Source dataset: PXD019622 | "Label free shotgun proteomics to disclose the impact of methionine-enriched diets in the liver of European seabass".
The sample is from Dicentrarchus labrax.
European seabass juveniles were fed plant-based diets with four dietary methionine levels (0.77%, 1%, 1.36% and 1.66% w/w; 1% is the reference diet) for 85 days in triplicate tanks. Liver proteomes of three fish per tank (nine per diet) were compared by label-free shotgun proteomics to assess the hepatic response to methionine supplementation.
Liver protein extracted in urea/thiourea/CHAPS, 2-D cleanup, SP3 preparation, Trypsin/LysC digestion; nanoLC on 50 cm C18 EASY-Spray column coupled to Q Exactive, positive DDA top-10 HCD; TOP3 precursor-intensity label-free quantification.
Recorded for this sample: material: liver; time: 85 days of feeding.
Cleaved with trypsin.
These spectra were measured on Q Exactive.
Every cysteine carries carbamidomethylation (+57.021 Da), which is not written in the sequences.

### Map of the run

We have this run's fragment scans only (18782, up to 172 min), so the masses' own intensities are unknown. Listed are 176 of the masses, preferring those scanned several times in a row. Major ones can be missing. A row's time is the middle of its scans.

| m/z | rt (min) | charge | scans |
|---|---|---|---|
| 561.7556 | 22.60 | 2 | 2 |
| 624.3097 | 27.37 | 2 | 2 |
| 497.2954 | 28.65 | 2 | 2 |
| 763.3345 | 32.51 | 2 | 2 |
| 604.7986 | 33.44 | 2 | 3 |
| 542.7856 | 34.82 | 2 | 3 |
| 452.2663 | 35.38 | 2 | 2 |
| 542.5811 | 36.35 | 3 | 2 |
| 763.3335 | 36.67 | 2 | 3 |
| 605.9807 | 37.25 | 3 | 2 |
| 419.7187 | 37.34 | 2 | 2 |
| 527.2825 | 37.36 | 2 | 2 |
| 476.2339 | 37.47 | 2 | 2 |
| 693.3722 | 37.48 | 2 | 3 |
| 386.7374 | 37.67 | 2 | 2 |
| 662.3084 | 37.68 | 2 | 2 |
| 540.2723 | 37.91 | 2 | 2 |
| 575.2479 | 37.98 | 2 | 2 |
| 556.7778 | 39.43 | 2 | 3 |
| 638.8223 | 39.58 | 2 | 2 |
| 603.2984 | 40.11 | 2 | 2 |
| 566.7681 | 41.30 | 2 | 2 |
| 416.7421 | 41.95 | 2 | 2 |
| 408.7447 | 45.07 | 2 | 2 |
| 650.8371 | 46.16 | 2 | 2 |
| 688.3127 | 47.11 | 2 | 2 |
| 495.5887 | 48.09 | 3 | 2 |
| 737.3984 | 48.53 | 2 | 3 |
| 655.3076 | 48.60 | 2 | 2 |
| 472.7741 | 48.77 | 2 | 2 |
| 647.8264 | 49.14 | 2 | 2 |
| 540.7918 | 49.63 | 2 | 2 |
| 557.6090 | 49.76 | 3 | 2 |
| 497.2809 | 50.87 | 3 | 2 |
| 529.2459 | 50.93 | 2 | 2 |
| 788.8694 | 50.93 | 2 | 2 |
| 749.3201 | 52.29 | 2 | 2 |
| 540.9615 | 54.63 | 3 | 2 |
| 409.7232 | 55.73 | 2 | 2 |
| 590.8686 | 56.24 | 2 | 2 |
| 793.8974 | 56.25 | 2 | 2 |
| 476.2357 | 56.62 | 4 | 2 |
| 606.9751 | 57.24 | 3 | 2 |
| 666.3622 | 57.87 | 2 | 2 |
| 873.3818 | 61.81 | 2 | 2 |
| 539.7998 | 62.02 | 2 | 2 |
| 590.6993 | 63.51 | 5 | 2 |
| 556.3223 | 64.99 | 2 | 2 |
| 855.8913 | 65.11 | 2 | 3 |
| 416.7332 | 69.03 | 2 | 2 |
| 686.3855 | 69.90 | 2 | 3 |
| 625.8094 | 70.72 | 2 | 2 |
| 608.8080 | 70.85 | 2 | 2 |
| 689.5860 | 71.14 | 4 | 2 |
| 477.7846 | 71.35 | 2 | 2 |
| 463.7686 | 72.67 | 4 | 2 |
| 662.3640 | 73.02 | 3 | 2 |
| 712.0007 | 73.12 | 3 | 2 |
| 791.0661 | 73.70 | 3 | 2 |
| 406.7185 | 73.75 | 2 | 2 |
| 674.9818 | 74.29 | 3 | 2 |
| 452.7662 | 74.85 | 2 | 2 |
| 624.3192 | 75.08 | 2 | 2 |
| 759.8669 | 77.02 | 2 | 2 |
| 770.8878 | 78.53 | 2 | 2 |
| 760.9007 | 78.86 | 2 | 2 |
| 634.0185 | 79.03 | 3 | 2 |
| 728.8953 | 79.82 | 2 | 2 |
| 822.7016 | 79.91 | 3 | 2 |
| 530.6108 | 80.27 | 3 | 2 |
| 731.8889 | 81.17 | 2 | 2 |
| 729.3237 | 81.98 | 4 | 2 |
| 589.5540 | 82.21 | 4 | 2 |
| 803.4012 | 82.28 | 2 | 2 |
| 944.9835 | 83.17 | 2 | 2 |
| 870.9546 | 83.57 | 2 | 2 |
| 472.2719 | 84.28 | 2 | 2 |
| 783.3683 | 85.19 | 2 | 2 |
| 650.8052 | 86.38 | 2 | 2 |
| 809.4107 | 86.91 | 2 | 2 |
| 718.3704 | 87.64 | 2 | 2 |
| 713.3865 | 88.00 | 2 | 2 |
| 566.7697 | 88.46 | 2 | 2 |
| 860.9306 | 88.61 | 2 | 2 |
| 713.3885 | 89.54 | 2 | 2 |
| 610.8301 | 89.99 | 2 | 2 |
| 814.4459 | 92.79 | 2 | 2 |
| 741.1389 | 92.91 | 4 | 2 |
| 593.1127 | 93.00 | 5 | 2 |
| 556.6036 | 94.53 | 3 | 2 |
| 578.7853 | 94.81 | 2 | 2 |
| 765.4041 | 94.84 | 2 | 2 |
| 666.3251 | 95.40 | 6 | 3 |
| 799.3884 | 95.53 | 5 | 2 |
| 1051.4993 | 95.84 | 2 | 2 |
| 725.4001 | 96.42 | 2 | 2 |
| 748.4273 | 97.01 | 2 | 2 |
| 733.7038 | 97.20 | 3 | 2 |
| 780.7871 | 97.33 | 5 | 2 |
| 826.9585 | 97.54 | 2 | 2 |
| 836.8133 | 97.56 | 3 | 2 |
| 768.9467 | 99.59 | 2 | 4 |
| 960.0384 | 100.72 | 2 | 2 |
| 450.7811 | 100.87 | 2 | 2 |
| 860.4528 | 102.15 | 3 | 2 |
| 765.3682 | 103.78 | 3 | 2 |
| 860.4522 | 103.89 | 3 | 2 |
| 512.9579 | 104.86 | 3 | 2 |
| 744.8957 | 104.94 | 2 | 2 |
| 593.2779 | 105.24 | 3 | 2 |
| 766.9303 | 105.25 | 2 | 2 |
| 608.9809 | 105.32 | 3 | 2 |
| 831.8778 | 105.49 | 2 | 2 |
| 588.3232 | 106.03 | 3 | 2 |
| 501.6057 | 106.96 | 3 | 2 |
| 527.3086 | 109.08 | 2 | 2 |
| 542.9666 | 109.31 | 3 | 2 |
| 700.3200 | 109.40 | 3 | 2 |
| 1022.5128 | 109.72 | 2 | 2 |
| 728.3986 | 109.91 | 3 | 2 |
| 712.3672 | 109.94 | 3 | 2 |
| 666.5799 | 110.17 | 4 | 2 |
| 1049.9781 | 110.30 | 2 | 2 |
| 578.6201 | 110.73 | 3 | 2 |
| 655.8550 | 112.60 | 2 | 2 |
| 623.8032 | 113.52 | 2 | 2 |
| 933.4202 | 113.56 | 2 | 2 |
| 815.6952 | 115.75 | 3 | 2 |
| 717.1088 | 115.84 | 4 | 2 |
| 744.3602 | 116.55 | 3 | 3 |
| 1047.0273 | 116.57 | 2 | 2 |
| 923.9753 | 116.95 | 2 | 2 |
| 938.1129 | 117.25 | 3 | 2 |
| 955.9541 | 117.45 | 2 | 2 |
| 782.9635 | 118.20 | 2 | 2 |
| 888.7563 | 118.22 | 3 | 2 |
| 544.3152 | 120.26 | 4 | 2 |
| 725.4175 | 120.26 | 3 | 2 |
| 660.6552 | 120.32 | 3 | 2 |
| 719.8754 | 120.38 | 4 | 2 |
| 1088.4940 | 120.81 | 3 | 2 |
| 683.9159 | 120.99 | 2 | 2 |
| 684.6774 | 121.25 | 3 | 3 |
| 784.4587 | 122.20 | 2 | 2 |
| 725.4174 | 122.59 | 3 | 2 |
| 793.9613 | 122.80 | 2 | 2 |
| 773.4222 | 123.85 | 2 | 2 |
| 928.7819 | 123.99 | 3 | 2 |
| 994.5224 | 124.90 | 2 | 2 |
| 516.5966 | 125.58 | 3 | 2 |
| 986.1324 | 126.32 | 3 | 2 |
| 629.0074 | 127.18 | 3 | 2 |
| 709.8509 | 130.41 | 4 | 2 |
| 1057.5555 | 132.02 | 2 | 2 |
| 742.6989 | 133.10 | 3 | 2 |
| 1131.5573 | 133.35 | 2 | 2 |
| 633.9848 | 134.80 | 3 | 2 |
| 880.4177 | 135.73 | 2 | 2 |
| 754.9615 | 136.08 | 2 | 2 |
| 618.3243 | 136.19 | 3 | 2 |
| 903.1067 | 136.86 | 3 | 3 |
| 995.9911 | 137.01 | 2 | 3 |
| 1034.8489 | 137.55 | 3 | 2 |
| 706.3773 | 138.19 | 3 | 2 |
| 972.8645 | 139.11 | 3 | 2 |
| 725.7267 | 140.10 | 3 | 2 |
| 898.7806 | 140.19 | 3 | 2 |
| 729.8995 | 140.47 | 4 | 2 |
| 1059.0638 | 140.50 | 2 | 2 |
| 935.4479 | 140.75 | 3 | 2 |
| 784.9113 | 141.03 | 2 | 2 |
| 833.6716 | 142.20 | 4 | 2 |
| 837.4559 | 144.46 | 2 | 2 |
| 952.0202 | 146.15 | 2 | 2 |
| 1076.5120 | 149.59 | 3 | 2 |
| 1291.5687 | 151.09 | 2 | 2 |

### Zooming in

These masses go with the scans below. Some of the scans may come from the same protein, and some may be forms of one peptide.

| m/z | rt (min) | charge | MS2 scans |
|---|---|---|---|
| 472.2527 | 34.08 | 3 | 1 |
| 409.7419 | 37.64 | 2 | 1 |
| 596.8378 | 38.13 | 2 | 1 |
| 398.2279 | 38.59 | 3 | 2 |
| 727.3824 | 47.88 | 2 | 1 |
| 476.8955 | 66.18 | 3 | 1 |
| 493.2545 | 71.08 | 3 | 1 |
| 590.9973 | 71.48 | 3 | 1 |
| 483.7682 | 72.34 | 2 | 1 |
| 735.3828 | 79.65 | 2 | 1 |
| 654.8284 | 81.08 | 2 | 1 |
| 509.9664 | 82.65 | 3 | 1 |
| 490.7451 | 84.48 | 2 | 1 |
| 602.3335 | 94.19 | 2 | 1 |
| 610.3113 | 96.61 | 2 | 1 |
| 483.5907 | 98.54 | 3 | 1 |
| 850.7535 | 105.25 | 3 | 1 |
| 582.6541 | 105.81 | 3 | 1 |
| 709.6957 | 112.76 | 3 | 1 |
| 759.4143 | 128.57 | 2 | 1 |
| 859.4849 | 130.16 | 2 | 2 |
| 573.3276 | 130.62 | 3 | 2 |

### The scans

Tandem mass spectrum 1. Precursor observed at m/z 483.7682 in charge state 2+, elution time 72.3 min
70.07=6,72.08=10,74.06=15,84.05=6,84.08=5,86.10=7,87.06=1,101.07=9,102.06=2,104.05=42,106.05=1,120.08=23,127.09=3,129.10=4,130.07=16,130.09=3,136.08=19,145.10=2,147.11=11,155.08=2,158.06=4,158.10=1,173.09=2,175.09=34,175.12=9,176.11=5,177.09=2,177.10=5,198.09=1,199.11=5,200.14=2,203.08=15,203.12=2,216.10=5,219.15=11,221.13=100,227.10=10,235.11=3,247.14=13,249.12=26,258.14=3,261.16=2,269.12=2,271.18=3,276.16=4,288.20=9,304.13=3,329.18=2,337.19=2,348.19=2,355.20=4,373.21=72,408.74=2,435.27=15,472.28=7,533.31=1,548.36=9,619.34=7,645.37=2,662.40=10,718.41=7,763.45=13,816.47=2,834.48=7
Rank 1: TFVFVPEK (prob. 0.99)
Protein: Lysosome membrane protein 2 (scarb2a, A0A8C4DEG6)
Fragment matches:
m/z 147.11: y1
m/z 276.16: y2
m/z 373.21: y3
m/z 472.28: y4
m/z 619.34: y5
m/z 718.41: y6
m/z 249.12: b2
m/z 348.19: b3
m/z 129.10: y1-H2O
m/z 130.09: y1-NH3
m/z 258.14: y2-H2O
m/z 355.20: y3-H2O
m/z 74.06: a1
m/z 221.13: a2
m/z 199.11: int PE-CO
m/z 219.15: int FV-CO
m/z 227.10: int PE
m/z 247.14: int FV
m/z 70.07: immonium P
m/z 72.08: immonium V
m/z 84.05: immonium E-H2O
m/z 84.08: immonium K-NH3
m/z 102.06: immonium E
m/z 120.08: immonium F

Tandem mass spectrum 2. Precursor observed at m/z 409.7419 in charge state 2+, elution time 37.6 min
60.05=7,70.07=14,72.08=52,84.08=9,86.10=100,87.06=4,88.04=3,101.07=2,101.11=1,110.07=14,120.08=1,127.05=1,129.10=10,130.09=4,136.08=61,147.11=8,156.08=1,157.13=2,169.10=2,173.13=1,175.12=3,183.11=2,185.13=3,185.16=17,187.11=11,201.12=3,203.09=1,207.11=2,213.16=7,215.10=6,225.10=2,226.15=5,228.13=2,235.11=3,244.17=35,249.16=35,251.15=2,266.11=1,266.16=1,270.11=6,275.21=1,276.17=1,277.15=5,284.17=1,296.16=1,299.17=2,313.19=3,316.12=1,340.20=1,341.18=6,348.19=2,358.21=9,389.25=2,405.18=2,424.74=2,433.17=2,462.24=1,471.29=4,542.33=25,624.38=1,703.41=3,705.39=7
Rank 1: LYALNPK (prob. 0.99)
Protein: Lysosome membrane protein 2 (scarb2a, A0A8C4DEG6)
Fragment matches:
m/z 147.11: y1
m/z 244.17: y2
m/z 358.21: y3
m/z 471.29: y4
m/z 542.33: y5
m/z 705.39: y6
m/z 277.15: b2
m/z 348.19: b3
m/z 129.10: y1-H2O
m/z 130.09: y1-NH3
m/z 226.15: y2-H2O
m/z 340.20: y3-H2O
m/z 341.18: y3-NH3
m/z 249.16: a2
m/z 157.13: int AL-CO
m/z 185.13: int AL
m/z 207.11: int YA-CO
m/z 228.13: int LN
m/z 235.11: int YA
m/z 299.17: int ALN
m/z 462.24: int YALN
m/z 70.07: immonium P
m/z 84.08: immonium K-NH3
m/z 86.10: immonium L/I
m/z 87.06: immonium N
m/z 101.11: immonium K
m/z 136.08: immonium Y

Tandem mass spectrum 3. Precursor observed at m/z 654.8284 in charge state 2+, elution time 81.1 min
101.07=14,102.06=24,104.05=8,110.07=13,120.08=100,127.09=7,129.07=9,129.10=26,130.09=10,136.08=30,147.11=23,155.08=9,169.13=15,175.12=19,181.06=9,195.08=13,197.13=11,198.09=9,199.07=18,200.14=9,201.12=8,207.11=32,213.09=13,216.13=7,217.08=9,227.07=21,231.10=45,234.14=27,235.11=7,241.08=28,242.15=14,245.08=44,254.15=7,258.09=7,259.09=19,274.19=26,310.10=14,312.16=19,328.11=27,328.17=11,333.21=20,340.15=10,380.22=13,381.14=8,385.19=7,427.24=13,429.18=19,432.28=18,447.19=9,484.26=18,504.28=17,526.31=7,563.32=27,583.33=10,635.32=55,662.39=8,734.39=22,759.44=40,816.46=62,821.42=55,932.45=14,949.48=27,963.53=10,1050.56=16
Rank 1: EESFGPVMVVSK (prob. 0.99)
Protein: formyltetrahydrofolate dehydrogenase (aldh1l2, A0A8P4KPP6)
Fragment matches:
m/z 147.11: y1
m/z 234.14: y2
m/z 333.21: y3
m/z 432.28: y4
m/z 563.32: y5
m/z 662.39: y6
m/z 759.44: y7
m/z 380.22: y7 2+
m/z 816.46: y8
m/z 963.53: y9
m/z 1050.56: y10
m/z 259.09: b2
m/z 129.10: y1-H2O
m/z 130.09: y1-NH3
m/z 216.13: y2-H2O
m/z 241.08: b2-H2O
m/z 328.11: b3-H2O
m/z 102.06: a1
m/z 231.10: a2
m/z 127.09: int GP-CO
m/z 155.08: int GP
m/z 169.13: int PV-CO
m/z 197.13: int PV
m/z 199.07: int ES-H2O
m/z 207.11: int SF-CO
m/z 217.08: int ES
m/z 235.11: int SF
m/z 254.15: int GPV
m/z 328.17: int PVM
m/z 385.19: int GPVM
m/z 427.24: int PVMV
m/z 526.31: int PVMVV
m/z 104.05: immonium M
m/z 120.08: immonium F

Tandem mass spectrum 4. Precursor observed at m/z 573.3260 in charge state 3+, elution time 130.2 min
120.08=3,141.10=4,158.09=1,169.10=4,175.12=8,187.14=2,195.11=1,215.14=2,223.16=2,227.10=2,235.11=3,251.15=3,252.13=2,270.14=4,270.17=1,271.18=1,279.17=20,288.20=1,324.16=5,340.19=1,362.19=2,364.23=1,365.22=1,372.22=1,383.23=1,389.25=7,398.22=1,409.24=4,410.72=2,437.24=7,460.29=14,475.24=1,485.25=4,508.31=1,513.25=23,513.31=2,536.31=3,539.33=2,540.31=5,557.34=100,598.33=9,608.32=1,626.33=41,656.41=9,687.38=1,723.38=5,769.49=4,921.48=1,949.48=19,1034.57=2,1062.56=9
Rank 1: DFLHLPPEIVPATLR (prob. 0.99)
Protein: Ribosomal protein S10 (A0A8C4E0Q4)
Fragment matches:
m/z 175.12: y1
m/z 288.20: y2
m/z 389.25: y3
m/z 460.29: y4
m/z 557.34: y5
m/z 279.17: y5 2+
m/z 656.41: y6
m/z 769.49: y7
m/z 513.25: b4
m/z 626.33: b5
m/z 723.38: b6
m/z 362.19: b6 2+
m/z 410.72: b7 2+
m/z 949.48: b8
m/z 475.24: b8 2+
m/z 1062.56: b9
m/z 158.09: y1-NH3
m/z 271.18: y2-NH3
m/z 372.22: y3-NH3
m/z 539.33: y5-H2O
m/z 540.31: y5-NH3
m/z 270.17: y5-H2O 2+
m/z 608.32: b5-H2O
m/z 235.11: a2
m/z 485.25: a4
m/z 598.33: a5
m/z 921.48: a8
m/z 1034.57: a9
m/z 141.10: int PA-CO
m/z 169.10: int PA
m/z 187.14: int TL-CO
m/z 195.11: int PP
m/z 215.14: int TL
m/z 223.16: int LH-CO
m/z 227.10: int PE
m/z 251.15: int LH
m/z 252.13: int PAT-H2O
m/z 270.14: int PAT
m/z 324.16: int PPE
m/z 340.19: int PEI
m/z 364.23: int LHL
m/z 383.23: int PATL
m/z 398.22: int FLH
m/z 437.24: int LPPE
m/z 536.31: int PPEIV
m/z 120.08: immonium F

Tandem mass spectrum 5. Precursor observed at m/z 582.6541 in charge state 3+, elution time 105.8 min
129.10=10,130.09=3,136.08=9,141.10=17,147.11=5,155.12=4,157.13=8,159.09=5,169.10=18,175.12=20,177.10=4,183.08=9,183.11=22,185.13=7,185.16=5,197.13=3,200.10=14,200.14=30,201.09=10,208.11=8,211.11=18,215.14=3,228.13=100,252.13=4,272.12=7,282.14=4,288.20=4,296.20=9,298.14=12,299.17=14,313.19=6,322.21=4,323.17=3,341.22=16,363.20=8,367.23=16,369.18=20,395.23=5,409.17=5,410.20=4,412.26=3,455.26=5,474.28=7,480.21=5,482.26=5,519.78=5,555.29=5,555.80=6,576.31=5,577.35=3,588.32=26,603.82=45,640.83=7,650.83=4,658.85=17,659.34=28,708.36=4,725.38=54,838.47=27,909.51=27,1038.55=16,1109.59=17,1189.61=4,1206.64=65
Rank 1: INLAQPAEAIHNWIR (prob. 0.99)
Protein: formyltetrahydrofolate dehydrogenase (aldh1l2, A0A8P4KPP6)
Fragment matches:
m/z 175.12: y1
m/z 288.20: y2
m/z 474.28: y3
m/z 588.32: y4
m/z 725.38: y5
m/z 363.20: y5 2+
m/z 838.47: y6
m/z 909.51: y7
m/z 455.26: y7 2+
m/z 1038.55: y8
m/z 519.78: y8 2+
m/z 1109.59: y9
m/z 555.29: y9 2+
m/z 1206.64: y10
m/z 603.82: y10 2+
m/z 228.13: b2
m/z 341.22: b3
m/z 412.26: b4
m/z 708.36: y5-NH3
m/z 1189.61: y10-NH3
m/z 658.85: y11-H2O 2+
m/z 659.34: y11-NH3 2+
m/z 211.11: b2-NH3
m/z 395.23: b4-NH3
m/z 200.14: a2
m/z 141.10: int PA-CO
m/z 157.13: int LA-CO
m/z 169.10: int PA
m/z 183.08: int AE-H2O
m/z 185.13: int LA
m/z 200.10: int AQ
m/z 201.09: int AE
m/z 272.12: int AEA
m/z 298.14: int PAE
m/z 299.17: int NLA
m/z 313.19: int LAQ
m/z 369.18: int PAEA
m/z 482.26: int PAEAI
m/z 159.09: immonium W
m/z 555.80: y9 2+ M+1

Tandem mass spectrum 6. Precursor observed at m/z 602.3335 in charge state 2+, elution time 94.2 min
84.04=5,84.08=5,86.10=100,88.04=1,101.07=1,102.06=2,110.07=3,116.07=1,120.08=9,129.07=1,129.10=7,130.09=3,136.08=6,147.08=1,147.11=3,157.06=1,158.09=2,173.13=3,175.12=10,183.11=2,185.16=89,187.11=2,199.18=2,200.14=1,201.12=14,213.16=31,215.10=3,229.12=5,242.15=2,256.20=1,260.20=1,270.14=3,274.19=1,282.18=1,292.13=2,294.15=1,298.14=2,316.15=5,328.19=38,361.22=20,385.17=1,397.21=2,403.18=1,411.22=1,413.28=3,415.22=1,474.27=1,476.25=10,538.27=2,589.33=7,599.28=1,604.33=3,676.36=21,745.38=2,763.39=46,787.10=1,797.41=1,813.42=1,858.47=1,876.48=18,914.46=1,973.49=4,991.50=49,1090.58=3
Rank 1: LVDLSSLDSVR (prob. 0.99)
Protein: Retinol dehydrogenase 11 (All-trans/9-cis/11-cis) (RDH11, E6ZG24)
Fragment matches:
m/z 175.12: y1
m/z 274.19: y2
m/z 361.22: y3
m/z 476.25: y4
m/z 589.33: y5
m/z 676.36: y6
m/z 763.39: y7
m/z 876.48: y8
m/z 991.50: y9
m/z 1090.58: y10
m/z 213.16: b2
m/z 328.19: b3
m/z 158.09: y1-NH3
m/z 745.38: y7-H2O
m/z 858.47: y8-H2O
m/z 973.49: y9-H2O
m/z 185.16: a2
m/z 173.13: int LS-CO
m/z 183.11: int LS-H2O
m/z 187.11: int SV
m/z 201.12: int LS
m/z 215.10: int VD
m/z 229.12: int DL
m/z 298.14: int DLS-H2O
m/z 316.15: int DLS
m/z 403.18: int DLSS
m/z 415.22: int VDLS
m/z 86.10: immonium L/I
m/z 88.04: immonium D

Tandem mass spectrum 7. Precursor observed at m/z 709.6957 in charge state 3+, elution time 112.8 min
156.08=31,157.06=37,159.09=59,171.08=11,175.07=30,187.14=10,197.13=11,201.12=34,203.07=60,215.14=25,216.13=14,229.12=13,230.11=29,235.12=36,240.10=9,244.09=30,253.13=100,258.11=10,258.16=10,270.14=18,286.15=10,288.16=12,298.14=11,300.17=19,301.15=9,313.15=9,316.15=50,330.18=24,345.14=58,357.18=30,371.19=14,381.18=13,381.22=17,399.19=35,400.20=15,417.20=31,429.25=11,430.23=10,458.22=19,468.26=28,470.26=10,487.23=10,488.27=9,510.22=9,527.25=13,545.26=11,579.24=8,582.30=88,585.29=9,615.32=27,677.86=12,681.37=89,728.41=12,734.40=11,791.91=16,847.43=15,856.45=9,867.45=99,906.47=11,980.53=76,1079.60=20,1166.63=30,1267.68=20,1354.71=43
Rank 1: SDLTQDISTSVLWVNSKPH (prob. 0.99)
Protein: Glycine N-methyltransferase (gnmt, A0A8P4JUS2)
Fragment matches:
m/z 156.08: y1
m/z 253.13: y2
m/z 381.22: y3
m/z 468.26: y4
m/z 582.30: y5
m/z 681.37: y6
m/z 867.45: y7
m/z 980.53: y8
m/z 1079.60: y9
m/z 1166.63: y10
m/z 1267.68: y11
m/z 1354.71: y12
m/z 677.86: y12 2+
m/z 734.40: y13 2+
m/z 791.91: y14 2+
m/z 906.47: y16 2+
m/z 203.07: b2
m/z 316.15: b3
m/z 417.20: b4
m/z 545.26: b5
m/z 235.12: y2-H2O
m/z 847.43: y15-NH3 2+
m/z 298.14: b3-H2O
m/z 399.19: b4-H2O
m/z 527.25: b5-H2O
m/z 175.07: a2
m/z 288.16: a3
m/z 187.14: int LT-CO
m/z 197.13: int LT-H2O
m/z 201.12: int IS
m/z 215.14: int LT
m/z 216.13: int SK
m/z 229.12: int DL
m/z 230.11: int TQ
m/z 244.09: int QD
m/z 258.16: int WV-CO
m/z 286.15: int WV
m/z 300.17: int LW
m/z 301.15: int VNS
m/z 330.18: int NSK
m/z 345.14: int TQD
m/z 357.18: int QDI
m/z 400.20: int WVN
m/z 429.25: int VNSK
m/z 458.22: int DLTQ
m/z 487.23: int WVNS
m/z 159.09: immonium W

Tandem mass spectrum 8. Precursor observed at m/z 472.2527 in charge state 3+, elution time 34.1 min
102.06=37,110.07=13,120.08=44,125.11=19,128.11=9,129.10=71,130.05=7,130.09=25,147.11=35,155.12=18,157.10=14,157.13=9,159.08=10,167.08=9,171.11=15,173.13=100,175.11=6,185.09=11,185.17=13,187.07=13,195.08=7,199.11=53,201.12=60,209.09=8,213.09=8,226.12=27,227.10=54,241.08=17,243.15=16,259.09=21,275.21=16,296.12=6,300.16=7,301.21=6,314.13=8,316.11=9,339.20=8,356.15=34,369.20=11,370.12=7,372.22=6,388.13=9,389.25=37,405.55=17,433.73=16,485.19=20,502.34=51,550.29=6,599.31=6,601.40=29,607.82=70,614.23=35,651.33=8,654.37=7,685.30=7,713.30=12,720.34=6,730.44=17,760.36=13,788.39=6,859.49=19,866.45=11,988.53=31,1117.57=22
Rank 1: LSPEEEEVLNKK (prob. 0.99)
Protein: 40S ribosomal protein S8 (rps8a, A0A8C4IZ22)
Fragment matches:
m/z 147.11: y1
m/z 275.21: y2
m/z 389.25: y3
m/z 502.34: y4
m/z 601.40: y5
m/z 301.21: y5 2+
m/z 730.44: y6
m/z 859.49: y7
m/z 988.53: y8
m/z 1117.57: y9
m/z 607.82: y10 2+
m/z 405.55: y10 3+
m/z 651.33: y11 2+
m/z 201.12: b2
m/z 685.30: b6
m/z 129.10: y1-H2O
m/z 130.09: y1-NH3
m/z 372.22: y3-NH3
m/z 550.29: y9-H2O 2+
m/z 599.31: y10-NH3 2+
m/z 173.13: a2
m/z 157.10: int SP-CO
m/z 167.08: int SP-H2O
m/z 185.09: int SP
m/z 199.11: int PE-CO
m/z 209.09: int PE-H2O
m/z 227.10: int PE
m/z 241.08: int EE-H2O
m/z 243.15: int NK
m/z 259.09: int EE
m/z 296.12: int SPE-H2O
m/z 314.13: int SPE
m/z 356.15: int PEE
m/z 370.12: int EEE-H2O
m/z 388.13: int EEE
m/z 485.19: int PEEE
m/z 614.23: int PEEEE
m/z 713.30: int PEEEEV
m/z 102.06: immonium E

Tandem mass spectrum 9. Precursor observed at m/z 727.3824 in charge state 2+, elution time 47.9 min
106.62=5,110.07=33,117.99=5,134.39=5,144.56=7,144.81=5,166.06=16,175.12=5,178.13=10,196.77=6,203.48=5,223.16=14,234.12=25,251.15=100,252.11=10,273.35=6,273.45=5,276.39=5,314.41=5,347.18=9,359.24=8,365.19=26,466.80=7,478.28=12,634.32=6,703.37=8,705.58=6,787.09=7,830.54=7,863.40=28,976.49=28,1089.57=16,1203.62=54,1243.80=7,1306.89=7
Rank 1: LHNIICTNELAR (prob. 0.99)
Protein: Retinol dehydrogenase 11 (All-trans/9-cis/11-cis) (RDH11, E6ZG24)
Fragment matches:
m/z 175.12: y1
m/z 359.24: y3
m/z 703.37: y6
m/z 863.40: y7
m/z 976.49: y8
m/z 1089.57: y9
m/z 1203.62: y10
m/z 251.15: b2
m/z 365.19: b3
m/z 478.28: b4
m/z 347.18: b3-H2O
m/z 223.16: a2
m/z 252.11: int HN
m/z 110.07: immonium H

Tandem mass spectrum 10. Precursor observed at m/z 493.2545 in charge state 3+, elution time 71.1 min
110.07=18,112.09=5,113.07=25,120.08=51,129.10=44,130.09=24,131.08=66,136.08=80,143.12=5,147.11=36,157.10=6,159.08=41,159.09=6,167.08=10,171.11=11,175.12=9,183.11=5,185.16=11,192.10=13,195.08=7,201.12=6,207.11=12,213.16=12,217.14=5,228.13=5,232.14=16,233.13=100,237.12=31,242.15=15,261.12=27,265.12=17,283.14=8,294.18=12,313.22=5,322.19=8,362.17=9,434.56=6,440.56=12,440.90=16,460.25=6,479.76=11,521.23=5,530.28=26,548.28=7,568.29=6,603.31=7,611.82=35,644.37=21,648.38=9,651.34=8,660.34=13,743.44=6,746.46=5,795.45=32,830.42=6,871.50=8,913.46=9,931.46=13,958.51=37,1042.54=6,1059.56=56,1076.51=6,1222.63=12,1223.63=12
Rank 1: ASPYTYFRPTFK (prob. 0.99)
Protein: NADH dehydrogenase [ubiquinone] 1 beta subcomplex subunit 4 (A0A8P4GJ16)
Fragment matches:
m/z 147.11: y1
m/z 294.18: y2
m/z 648.38: y5
m/z 795.45: y6
m/z 958.51: y7
m/z 479.76: y7 2+
m/z 1059.56: y8
m/z 530.28: y8 2+
m/z 1222.63: y9
m/z 611.82: y9 2+
m/z 660.34: y10 2+
m/z 440.56: y10 3+
m/z 159.08: b2
m/z 129.10: y1-H2O
m/z 130.09: y1-NH3
m/z 1042.54: y8-NH3
m/z 651.34: y10-H2O 2+
m/z 131.08: a2
m/z 228.13: a3
m/z 233.13: int PY-CO
m/z 237.12: int YT-CO
m/z 261.12: int PY
m/z 265.12: int YT
m/z 362.17: int PYT
m/z 568.29: int TYFR
m/z 112.09: immonium R-NH3
m/z 120.08: immonium F
m/z 136.08: immonium Y
m/z 440.90: y10 3+ M+1
m/z 1223.63: y9 M+1

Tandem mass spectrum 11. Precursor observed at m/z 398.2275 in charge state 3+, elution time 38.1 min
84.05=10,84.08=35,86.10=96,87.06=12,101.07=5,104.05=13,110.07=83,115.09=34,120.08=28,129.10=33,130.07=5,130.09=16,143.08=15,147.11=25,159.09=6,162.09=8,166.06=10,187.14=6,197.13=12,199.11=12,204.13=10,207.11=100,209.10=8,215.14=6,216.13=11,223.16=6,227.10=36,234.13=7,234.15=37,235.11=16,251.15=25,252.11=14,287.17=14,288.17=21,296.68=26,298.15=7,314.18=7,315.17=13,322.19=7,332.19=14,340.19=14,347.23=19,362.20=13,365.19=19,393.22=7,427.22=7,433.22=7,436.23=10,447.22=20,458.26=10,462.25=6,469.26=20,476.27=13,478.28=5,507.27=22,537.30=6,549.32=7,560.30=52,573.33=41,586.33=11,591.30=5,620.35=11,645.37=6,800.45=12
Rank 1: AALHNLPEISK (prob. 0.99)
Protein: Glycine N-methyltransferase (gnmt, A0A8P4JUS2)
Fragment matches:
m/z 147.11: y1
m/z 234.15: y2
m/z 347.23: y3
m/z 476.27: y4
m/z 573.33: y5
m/z 287.17: y5 2+
m/z 800.45: y7
m/z 469.26: y8 2+
m/z 143.08: b2
m/z 393.22: b4
m/z 507.27: b5
m/z 620.35: b6
m/z 129.10: y1-H2O
m/z 130.09: y1-NH3
m/z 216.13: y2-H2O
m/z 458.26: y4-H2O
m/z 115.09: a2
m/z 199.11: int PE-CO
m/z 223.16: int LH-CO
m/z 227.10: int PE
m/z 251.15: int LH
m/z 252.11: int HN
m/z 322.19: int ALH
m/z 340.19: int LPE
m/z 365.19: int LHN
m/z 427.22: int PEIS
m/z 436.23: int ALHN
m/z 462.25: int HNLP
m/z 478.28: int LHNL
m/z 84.05: immonium E-H2O
m/z 84.08: immonium K-NH3
m/z 86.10: immonium L/I
m/z 87.06: immonium N
m/z 110.07: immonium H

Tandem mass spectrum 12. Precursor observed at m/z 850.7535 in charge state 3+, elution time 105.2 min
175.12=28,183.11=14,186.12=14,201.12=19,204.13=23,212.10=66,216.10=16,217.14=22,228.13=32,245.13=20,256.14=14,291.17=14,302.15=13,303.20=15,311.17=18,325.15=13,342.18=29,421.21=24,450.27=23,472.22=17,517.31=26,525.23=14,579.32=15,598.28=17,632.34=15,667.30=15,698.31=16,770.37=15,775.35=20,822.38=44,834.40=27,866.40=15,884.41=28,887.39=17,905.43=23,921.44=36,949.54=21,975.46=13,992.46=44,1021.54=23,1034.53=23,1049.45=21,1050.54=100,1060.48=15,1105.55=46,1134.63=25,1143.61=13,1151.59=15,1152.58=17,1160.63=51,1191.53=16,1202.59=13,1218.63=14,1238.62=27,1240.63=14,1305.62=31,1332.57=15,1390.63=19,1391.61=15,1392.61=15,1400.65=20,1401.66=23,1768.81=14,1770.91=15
Rank 1: YGGPPPESVYSGAQPNVGTEIFVGK (prob. 0.90)
Protein: Synaptotagmin binding cytoplasmic RNA interacting protein (syncrip, A0A8P4KNR6)
Fragment matches:
m/z 204.13: y2
m/z 303.20: y3
m/z 450.27: y4
m/z 949.54: y9
m/z 1160.63: y11
m/z 472.22: b5
m/z 698.31: b7
m/z 884.41: b9
m/z 1191.53: b12
m/z 1390.63: b14
m/z 186.12: y2-H2O
m/z 1143.61: y11-NH3
m/z 866.40: b9-H2O
Further peaks fit a co-eluting peptide: HFATFGNLSTSAAILGNPLVAEHGK (3+, m/z 851.45): b7 775.35, y10 1021.54, y11 1134.63, b13 1305.62

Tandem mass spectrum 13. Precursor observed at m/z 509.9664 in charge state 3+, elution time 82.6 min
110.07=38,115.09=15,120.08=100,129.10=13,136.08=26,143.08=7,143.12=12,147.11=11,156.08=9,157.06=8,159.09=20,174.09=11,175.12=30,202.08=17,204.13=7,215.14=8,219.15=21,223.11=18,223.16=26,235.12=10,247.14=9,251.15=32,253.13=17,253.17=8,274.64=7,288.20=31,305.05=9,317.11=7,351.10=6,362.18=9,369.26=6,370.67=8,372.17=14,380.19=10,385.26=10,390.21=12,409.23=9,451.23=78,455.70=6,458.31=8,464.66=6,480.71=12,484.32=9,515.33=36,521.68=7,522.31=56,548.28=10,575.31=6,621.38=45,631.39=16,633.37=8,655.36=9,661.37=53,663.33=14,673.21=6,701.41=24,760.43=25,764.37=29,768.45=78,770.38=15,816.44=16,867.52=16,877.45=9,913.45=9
Rank 1: HIEAPLVFVIRPH (prob. 0.99)
Protein: Methyltransferase type 11 domain-containing protein (A0A8P4K567)
Fragment matches:
m/z 156.08: y1
m/z 253.13: y2
m/z 409.23: y3
m/z 522.31: y4
m/z 621.38: y5
m/z 768.45: y6
m/z 867.52: y7
m/z 251.15: b2
m/z 380.19: b3
m/z 451.23: b4
m/z 548.28: b5
m/z 274.64: b5 2+
m/z 661.37: b6
m/z 760.43: b7
m/z 235.12: y2-H2O
m/z 362.18: b3-H2O
m/z 223.16: a2
m/z 633.37: a6
m/z 219.15: int VF-CO
m/z 247.14: int VF
m/z 369.26: int VIR
m/z 110.07: immonium H
m/z 120.08: immonium F

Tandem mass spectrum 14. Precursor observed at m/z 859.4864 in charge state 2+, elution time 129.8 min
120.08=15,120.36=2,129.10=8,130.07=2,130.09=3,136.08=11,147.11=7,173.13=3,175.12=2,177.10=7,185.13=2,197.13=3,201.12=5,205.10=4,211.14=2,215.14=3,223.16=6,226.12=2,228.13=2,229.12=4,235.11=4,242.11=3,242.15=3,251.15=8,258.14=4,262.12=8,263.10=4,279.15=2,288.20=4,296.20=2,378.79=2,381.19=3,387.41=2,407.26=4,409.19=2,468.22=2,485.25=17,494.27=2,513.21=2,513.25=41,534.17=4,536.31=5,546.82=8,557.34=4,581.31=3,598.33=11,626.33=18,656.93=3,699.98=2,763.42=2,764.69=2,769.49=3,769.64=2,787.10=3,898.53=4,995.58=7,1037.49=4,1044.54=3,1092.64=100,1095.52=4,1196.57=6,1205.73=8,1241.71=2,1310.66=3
The same neutral mass as scan 4, in a different charge state and at about the same time. Shared peaks include scan 4's b4, b5, y1, y2, y5 and y7.
Rank 1: DFLHLPPEIVPATLR (prob. 0.99)
Protein: Ribosomal protein S10 (A0A8C4E0Q4)
Fragment matches:
m/z 175.12: y1
m/z 288.20: y2
m/z 557.34: y5
m/z 769.49: y7
m/z 898.53: y8
m/z 995.58: y9
m/z 1092.64: y10
m/z 546.82: y10 2+
m/z 1205.73: y11
m/z 263.10: b2
m/z 513.25: b4
m/z 626.33: b5
m/z 1044.54: b9-H2O
m/z 763.42: b14-H2O 2+
m/z 235.11: a2
m/z 485.25: a4
m/z 598.33: a5
m/z 197.13: int VP
m/z 211.14: int LP
m/z 215.14: int TL
m/z 223.16: int LH-CO
m/z 251.15: int LH
m/z 536.31: int PPEIV
m/z 120.08: immonium F

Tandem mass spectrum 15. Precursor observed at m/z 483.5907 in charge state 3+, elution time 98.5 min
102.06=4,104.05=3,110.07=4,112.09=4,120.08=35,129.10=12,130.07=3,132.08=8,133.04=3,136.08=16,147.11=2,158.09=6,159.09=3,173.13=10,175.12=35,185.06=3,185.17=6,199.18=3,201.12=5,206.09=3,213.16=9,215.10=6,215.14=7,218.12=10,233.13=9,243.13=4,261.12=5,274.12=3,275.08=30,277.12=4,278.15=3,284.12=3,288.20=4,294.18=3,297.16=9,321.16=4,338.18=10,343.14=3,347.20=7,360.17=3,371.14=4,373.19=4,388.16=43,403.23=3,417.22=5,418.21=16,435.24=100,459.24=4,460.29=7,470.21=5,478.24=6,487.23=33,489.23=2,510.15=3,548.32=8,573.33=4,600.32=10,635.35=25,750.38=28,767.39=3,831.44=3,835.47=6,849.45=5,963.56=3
Rank 1: NCIVIVDSLPYR (prob. 0.99)
Protein: 40S ribosomal protein S8 (rps8a, A0A8C4IZ22)
Fragment matches:
m/z 175.12: y1
m/z 338.18: y2
m/z 435.24: y3
m/z 218.12: y3 2+
m/z 548.32: y4
m/z 635.35: y5
m/z 750.38: y6
m/z 849.45: y7
m/z 275.08: b2
m/z 388.16: b3
m/z 487.23: b4
m/z 600.32: b5
m/z 158.09: y1-NH3
m/z 321.16: y2-NH3
m/z 417.22: y3-H2O
m/z 418.21: y3-NH3
m/z 831.44: y7-H2O
m/z 371.14: b3-NH3
m/z 470.21: b4-NH3
m/z 360.17: a3
m/z 459.24: a4
m/z 173.13: int SL-CO
m/z 185.17: int IV-CO
m/z 201.12: int SL
m/z 213.16: int IV
m/z 215.10: int VD
m/z 233.13: int PY-CO
m/z 261.12: int PY
m/z 274.12: int CI
m/z 373.19: int CIV
m/z 112.09: immonium R-NH3
m/z 133.04: immonium C(cam)
m/z 136.08: immonium Y

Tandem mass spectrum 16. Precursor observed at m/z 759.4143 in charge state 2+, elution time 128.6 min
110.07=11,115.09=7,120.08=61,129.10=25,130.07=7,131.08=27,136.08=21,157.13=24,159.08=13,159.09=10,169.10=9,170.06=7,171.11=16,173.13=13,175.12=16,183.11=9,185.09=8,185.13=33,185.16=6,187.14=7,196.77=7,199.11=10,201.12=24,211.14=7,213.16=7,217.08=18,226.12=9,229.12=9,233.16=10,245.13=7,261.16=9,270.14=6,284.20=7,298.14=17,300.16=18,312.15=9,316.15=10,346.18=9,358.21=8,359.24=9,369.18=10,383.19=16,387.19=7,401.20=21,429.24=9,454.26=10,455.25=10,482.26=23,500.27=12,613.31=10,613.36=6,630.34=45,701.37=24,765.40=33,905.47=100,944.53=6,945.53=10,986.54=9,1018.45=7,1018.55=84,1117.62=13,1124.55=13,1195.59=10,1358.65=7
Rank 1: ALDTVLFGAPLMNR (prob. 0.99)
Protein: Stromal interaction molecule 1a (stim1a, A0A8C4FDQ6)
Fragment matches:
m/z 175.12: y1
m/z 630.34: y5
m/z 701.37: y6
m/z 905.47: y8
m/z 1018.55: y9
m/z 1117.62: y10
m/z 185.13: b2
m/z 300.16: b3
m/z 401.20: b4
m/z 500.27: b5
m/z 613.36: b6
m/z 613.31: y5-NH3
m/z 383.19: b4-H2O
m/z 482.26: b5-H2O
m/z 157.13: a2
m/z 169.10: int AP
m/z 173.13: int TV-CO
m/z 183.11: int TV-H2O
m/z 185.16: int VL-CO
m/z 201.12: int TV
m/z 211.14: int PL
m/z 213.16: int VL
m/z 217.08: int DT
m/z 226.12: int GAP
m/z 229.12: int LD
m/z 233.16: int LF-CO
m/z 261.16: int LF
m/z 298.14: int DTV-H2O
m/z 316.15: int DTV
m/z 429.24: int LDTV
m/z 120.08: immonium F

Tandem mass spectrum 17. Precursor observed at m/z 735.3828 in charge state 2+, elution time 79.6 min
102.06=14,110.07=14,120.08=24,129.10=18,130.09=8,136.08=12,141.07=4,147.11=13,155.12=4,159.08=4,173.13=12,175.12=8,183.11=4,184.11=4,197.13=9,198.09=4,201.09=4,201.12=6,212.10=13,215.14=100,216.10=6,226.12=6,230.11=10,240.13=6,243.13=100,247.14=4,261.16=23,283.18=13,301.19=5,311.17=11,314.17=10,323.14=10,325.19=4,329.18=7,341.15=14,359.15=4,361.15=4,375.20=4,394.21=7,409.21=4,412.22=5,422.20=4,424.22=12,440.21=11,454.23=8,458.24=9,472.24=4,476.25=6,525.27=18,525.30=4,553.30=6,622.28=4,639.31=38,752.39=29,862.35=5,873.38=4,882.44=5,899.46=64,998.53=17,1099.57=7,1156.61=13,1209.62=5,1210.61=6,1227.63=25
Rank 1: LEAGTVFINTYNK (prob. 0.99)
Protein: formyltetrahydrofolate dehydrogenase (aldh1l2, A0A8P4KPP6)
Fragment matches:
m/z 147.11: y1
m/z 261.16: y2
m/z 424.22: y3
m/z 525.27: y4
m/z 639.31: y5
m/z 752.39: y6
m/z 899.46: y7
m/z 998.53: y8
m/z 1099.57: y9
m/z 1156.61: y10
m/z 1227.63: y11
m/z 243.13: b2
m/z 314.17: b3
m/z 472.24: b5
m/z 1209.62: b11
m/z 129.10: y1-H2O
m/z 130.09: y1-NH3
m/z 622.28: y5-NH3
m/z 882.44: y7-NH3
m/z 1210.61: y11-NH3
m/z 454.23: b5-H2O
m/z 553.30: b6-H2O
m/z 215.14: a2
m/z 141.07: int GT-H2O
m/z 159.08: int GT
m/z 173.13: int TV-CO
m/z 183.11: int TV-H2O
m/z 198.09: int NT-H2O
m/z 201.09: int EA
m/z 201.12: int TV
m/z 212.10: int AGT-H2O
m/z 216.10: int NT
m/z 230.11: int AGT
m/z 247.14: int VF
m/z 311.17: int INT-H2O
m/z 329.18: int INT
m/z 359.15: int EAGT
m/z 375.20: int FIN
m/z 476.25: int FINT
m/z 102.06: immonium E
m/z 120.08: immonium F
m/z 136.08: immonium Y

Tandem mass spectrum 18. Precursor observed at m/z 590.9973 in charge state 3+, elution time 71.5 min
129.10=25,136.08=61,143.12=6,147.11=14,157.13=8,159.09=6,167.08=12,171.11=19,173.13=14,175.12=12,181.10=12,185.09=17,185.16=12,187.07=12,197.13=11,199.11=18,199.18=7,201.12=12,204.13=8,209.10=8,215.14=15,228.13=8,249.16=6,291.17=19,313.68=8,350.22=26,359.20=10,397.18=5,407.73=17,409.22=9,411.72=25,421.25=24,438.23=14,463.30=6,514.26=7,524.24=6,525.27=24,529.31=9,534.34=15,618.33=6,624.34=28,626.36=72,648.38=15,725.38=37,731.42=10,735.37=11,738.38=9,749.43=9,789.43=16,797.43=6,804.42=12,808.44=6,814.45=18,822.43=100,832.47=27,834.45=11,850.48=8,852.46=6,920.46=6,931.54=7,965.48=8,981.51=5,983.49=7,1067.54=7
Rank 1: IVHALNTTVPTVSFSGK (prob. 0.99)
Protein: Protein MIX23 (CCDC58, E6ZIU1)
Fragment matches:
m/z 147.11: y1
m/z 204.13: y2
m/z 291.17: y3
m/z 438.23: y4
m/z 525.27: y5
m/z 624.34: y6
m/z 725.38: y7
m/z 822.43: y8
m/z 411.72: y8 2+
m/z 350.22: b3
m/z 421.25: b4
m/z 534.34: b5
m/z 648.38: b6
m/z 749.43: b7
m/z 850.48: b8
m/z 129.10: y1-H2O
m/z 804.42: y8-H2O
m/z 731.42: b7-H2O
m/z 832.47: b8-H2O
m/z 931.54: b9-H2O
m/z 185.16: a2
m/z 171.11: int PT-CO
m/z 173.13: int TV-CO
m/z 181.10: int PT-H2O
m/z 197.13: int VP
m/z 199.11: int PT
m/z 201.12: int TV
m/z 209.10: int HA
m/z 228.13: int LN
Further peaks fit a co-eluting peptide: HIVLSGGSTMYPGLPSR (3+, m/z 591.31): y1 175.12, y3 359.20, b4 463.30, y5 529.31, y6 626.36, y7 789.43, y8 920.46, b10 983.49

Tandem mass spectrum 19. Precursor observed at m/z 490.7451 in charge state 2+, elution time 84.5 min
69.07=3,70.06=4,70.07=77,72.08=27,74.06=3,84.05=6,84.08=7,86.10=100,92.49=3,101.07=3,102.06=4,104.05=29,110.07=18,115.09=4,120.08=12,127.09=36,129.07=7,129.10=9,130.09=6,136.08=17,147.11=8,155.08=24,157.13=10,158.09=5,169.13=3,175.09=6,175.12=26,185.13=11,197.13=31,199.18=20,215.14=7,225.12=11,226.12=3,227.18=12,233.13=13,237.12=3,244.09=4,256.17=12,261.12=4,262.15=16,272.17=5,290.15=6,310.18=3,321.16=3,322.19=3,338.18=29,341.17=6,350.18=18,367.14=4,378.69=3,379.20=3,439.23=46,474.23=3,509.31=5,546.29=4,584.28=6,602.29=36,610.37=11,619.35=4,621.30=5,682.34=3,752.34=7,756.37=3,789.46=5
Rank 1: [Gln->pyro-Glu]-QIGPYTYR (prob. 0.99)
Protein: Lysosome membrane protein 2 (scarb2a, A0A8C4DEG6)
Fragment matches:
m/z 175.12: y1
m/z 338.18: y2
m/z 439.23: y3
m/z 602.29: y4
m/z 350.18: y5 2+
m/z 756.37: y6
m/z 378.69: y6 2+
m/z 225.12: b2
m/z 379.20: b4
m/z 158.09: y1-NH3
m/z 321.16: y2-NH3
m/z 584.28: y4-H2O
m/z 341.17: y5-H2O 2+
m/z 84.05: a1
m/z 197.13: a2
m/z 127.09: int GP-CO
m/z 155.08: int GP
m/z 233.13: int PY-CO
m/z 261.12: int PY
m/z 70.07: immonium P
m/z 74.06: immonium T
m/z 86.10: immonium L/I
m/z 101.07: immonium Q
m/z 136.08: immonium Y

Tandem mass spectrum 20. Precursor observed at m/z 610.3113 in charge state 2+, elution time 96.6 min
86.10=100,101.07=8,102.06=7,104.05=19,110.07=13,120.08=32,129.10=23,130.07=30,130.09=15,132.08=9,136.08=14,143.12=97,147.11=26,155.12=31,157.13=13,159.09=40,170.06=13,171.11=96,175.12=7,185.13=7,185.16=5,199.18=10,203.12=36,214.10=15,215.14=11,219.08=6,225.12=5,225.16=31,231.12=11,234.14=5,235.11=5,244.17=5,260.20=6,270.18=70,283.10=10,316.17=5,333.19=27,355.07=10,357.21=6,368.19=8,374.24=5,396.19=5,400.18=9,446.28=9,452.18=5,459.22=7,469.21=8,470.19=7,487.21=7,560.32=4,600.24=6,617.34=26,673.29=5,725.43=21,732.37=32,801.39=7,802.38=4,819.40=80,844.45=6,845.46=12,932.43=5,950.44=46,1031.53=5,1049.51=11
Rank 1: no reliable match

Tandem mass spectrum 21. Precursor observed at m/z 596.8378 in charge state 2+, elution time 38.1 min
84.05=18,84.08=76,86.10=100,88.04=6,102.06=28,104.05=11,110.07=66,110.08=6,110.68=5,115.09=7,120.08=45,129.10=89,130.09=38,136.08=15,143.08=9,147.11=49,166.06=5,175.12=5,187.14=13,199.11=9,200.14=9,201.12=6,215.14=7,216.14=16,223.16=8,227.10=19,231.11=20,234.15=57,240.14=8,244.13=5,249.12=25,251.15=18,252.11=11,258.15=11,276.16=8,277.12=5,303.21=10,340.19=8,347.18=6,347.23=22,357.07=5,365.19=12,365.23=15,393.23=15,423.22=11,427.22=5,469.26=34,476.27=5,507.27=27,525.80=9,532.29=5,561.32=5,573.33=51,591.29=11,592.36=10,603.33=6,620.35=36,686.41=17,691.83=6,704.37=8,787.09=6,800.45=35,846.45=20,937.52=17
The same neutral mass as scan 11, at another charge and at about the same time. The peaks in common include scan 11's b6, y1, y2, y3, y4, y5, y7 and y8 2+.
Rank 1: AALHNLPEISK (prob. 0.99)
Protein: Glycine N-methyltransferase (gnmt, A0A8P4JUS2)
Fragment matches:
m/z 147.11: y1
m/z 234.15: y2
m/z 347.23: y3
m/z 476.27: y4
m/z 573.33: y5
m/z 686.41: y6
m/z 800.45: y7
m/z 937.52: y8
m/z 469.26: y8 2+
m/z 525.80: y9 2+
m/z 561.32: y10 2+
m/z 143.08: b2
m/z 393.23: b4
m/z 507.27: b5
m/z 620.35: b6
m/z 846.45: b8
m/z 129.10: y1-H2O
m/z 130.09: y1-NH3
m/z 216.14: y2-H2O
m/z 603.33: b6-NH3
m/z 115.09: a2
m/z 365.23: a4
m/z 592.36: a6
m/z 199.11: int PE-CO
m/z 201.12: int IS
m/z 223.16: int LH-CO
m/z 227.10: int PE
m/z 251.15: int LH
m/z 252.11: int HN
m/z 340.19: int LPE
m/z 365.19: int LHN
m/z 427.22: int PEIS
m/z 84.05: immonium E-H2O
m/z 84.08: immonium K-NH3
m/z 86.10: immonium L/I
m/z 102.06: immonium E
m/z 110.07: immonium H

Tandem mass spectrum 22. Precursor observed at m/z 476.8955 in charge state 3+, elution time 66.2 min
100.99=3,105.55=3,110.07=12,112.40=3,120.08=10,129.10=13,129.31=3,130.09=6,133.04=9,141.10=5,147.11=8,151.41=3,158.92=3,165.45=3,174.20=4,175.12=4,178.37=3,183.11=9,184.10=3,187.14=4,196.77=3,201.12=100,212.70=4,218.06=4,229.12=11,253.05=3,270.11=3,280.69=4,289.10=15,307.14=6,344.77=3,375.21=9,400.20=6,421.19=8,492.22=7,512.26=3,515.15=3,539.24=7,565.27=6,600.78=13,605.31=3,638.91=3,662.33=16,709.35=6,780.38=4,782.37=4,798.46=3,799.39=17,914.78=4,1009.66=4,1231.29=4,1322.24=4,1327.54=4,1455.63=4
Rank 1: DLAGCIHGLANCK (prob. 0.99)
Protein: a variant or close relative of Isocitrate dehydrogenase [NADP] (idh2, A0A8P4K6J7)
Fragment matches:
m/z 147.11: y1
m/z 307.14: y2
m/z 421.19: y3
m/z 492.22: y4
m/z 662.33: y6
m/z 799.39: y7
m/z 400.20: y7 2+
m/z 565.27: y10 2+
m/z 600.78: y11 2+
m/z 229.12: b2
m/z 129.10: y1-H2O
m/z 130.09: y1-NH3
m/z 782.37: y7-NH3
m/z 201.12: a2
m/z 218.06: int GC
m/z 289.10: int AGC
m/z 110.07: immonium H
m/z 133.04: immonium C(cam)

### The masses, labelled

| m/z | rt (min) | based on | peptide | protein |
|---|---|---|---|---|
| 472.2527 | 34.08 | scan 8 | LSPEEEEVLNKK | rps8a |
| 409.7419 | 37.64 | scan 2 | LYALNPK | scarb2a |
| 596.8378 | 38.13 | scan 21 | AALHNLPEISK | gnmt |
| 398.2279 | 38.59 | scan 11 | AALHNLPEISK | gnmt |
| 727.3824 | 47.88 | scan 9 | LHNIICTNELAR | RDH11 |
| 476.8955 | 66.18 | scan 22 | DLAGCIHGLANCK | a variant or close relative of idh2 |
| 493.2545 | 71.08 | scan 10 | ASPYTYFRPTFK | NADH dehydrogenase [ubiquinone] 1 beta subcomplex subunit 4 (A0A8P4GJ16) |
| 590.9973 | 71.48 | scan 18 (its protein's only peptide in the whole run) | IVHALNTTVPTVSFSGK | CCDC58 (rests on one peptide) |
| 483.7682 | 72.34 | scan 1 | TFVFVPEK | scarb2a |
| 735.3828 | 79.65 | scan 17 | LEAGTVFINTYNK | aldh1l2 |
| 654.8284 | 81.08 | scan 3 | EESFGPVMVVSK | aldh1l2 |
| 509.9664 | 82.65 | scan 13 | HIEAPLVFVIRPH | Methyltransferase type 11 domain-containing protein (A0A8P4K567) |
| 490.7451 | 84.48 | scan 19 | [Gln->pyro-Glu]-QIGPYTYR | scarb2a |
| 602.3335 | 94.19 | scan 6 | LVDLSSLDSVR | RDH11 |
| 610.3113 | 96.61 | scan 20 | no label | - |
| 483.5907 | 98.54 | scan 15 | NCIVIVDSLPYR | rps8a |
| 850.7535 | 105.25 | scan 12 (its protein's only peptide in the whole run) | YGGPPPESVYSGAQPNVGTEIFVGK | syncrip (rests on one peptide) |
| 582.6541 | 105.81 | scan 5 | INLAQPAEAIHNWIR | aldh1l2 |
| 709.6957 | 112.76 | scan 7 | SDLTQDISTSVLWVNSKPH | gnmt |
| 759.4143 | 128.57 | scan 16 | ALDTVLFGAPLMNR | stim1a |
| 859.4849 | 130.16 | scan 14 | DFLHLPPEIVPATLR | Ribosomal protein S10 (A0A8C4E0Q4) |
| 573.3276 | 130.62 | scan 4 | DFLHLPPEIVPATLR | Ribosomal protein S10 (A0A8C4E0Q4) |

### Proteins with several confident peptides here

- Scans 1, 2 and 19: 3 peptides of Lysosome membrane protein 2 (scarb2a, A0A8C4DEG6). These scans cover residues 87-94 and 111-125 of its 530 residues.
- Scans 3, 5 and 17: 3 peptides of formyltetrahydrofolate dehydrogenase (aldh1l2, A0A8P4KPP6). These scans cover residues 248-262, 839-850 and 889-901 of its 938 residues.
- Scans 6 and 9: 2 peptides of Retinol dehydrogenase 11 (All-trans/9-cis/11-cis) (RDH11, E6ZG24). These scans cover residues 99-109 and 209-220 of its 321 residues.
- Scans 7, 11 and 21: 2 peptides of Glycine N-methyltransferase (gnmt, A0A8P4JUS2). These scans cover residues 207-225 and 238-248 of its 303 residues.
- Scans 8 and 15: 2 peptides of 40S ribosomal protein S8 (rps8a, A0A8C4IZ22). These scans cover residues 102-113 and 132-143 of its 211 residues.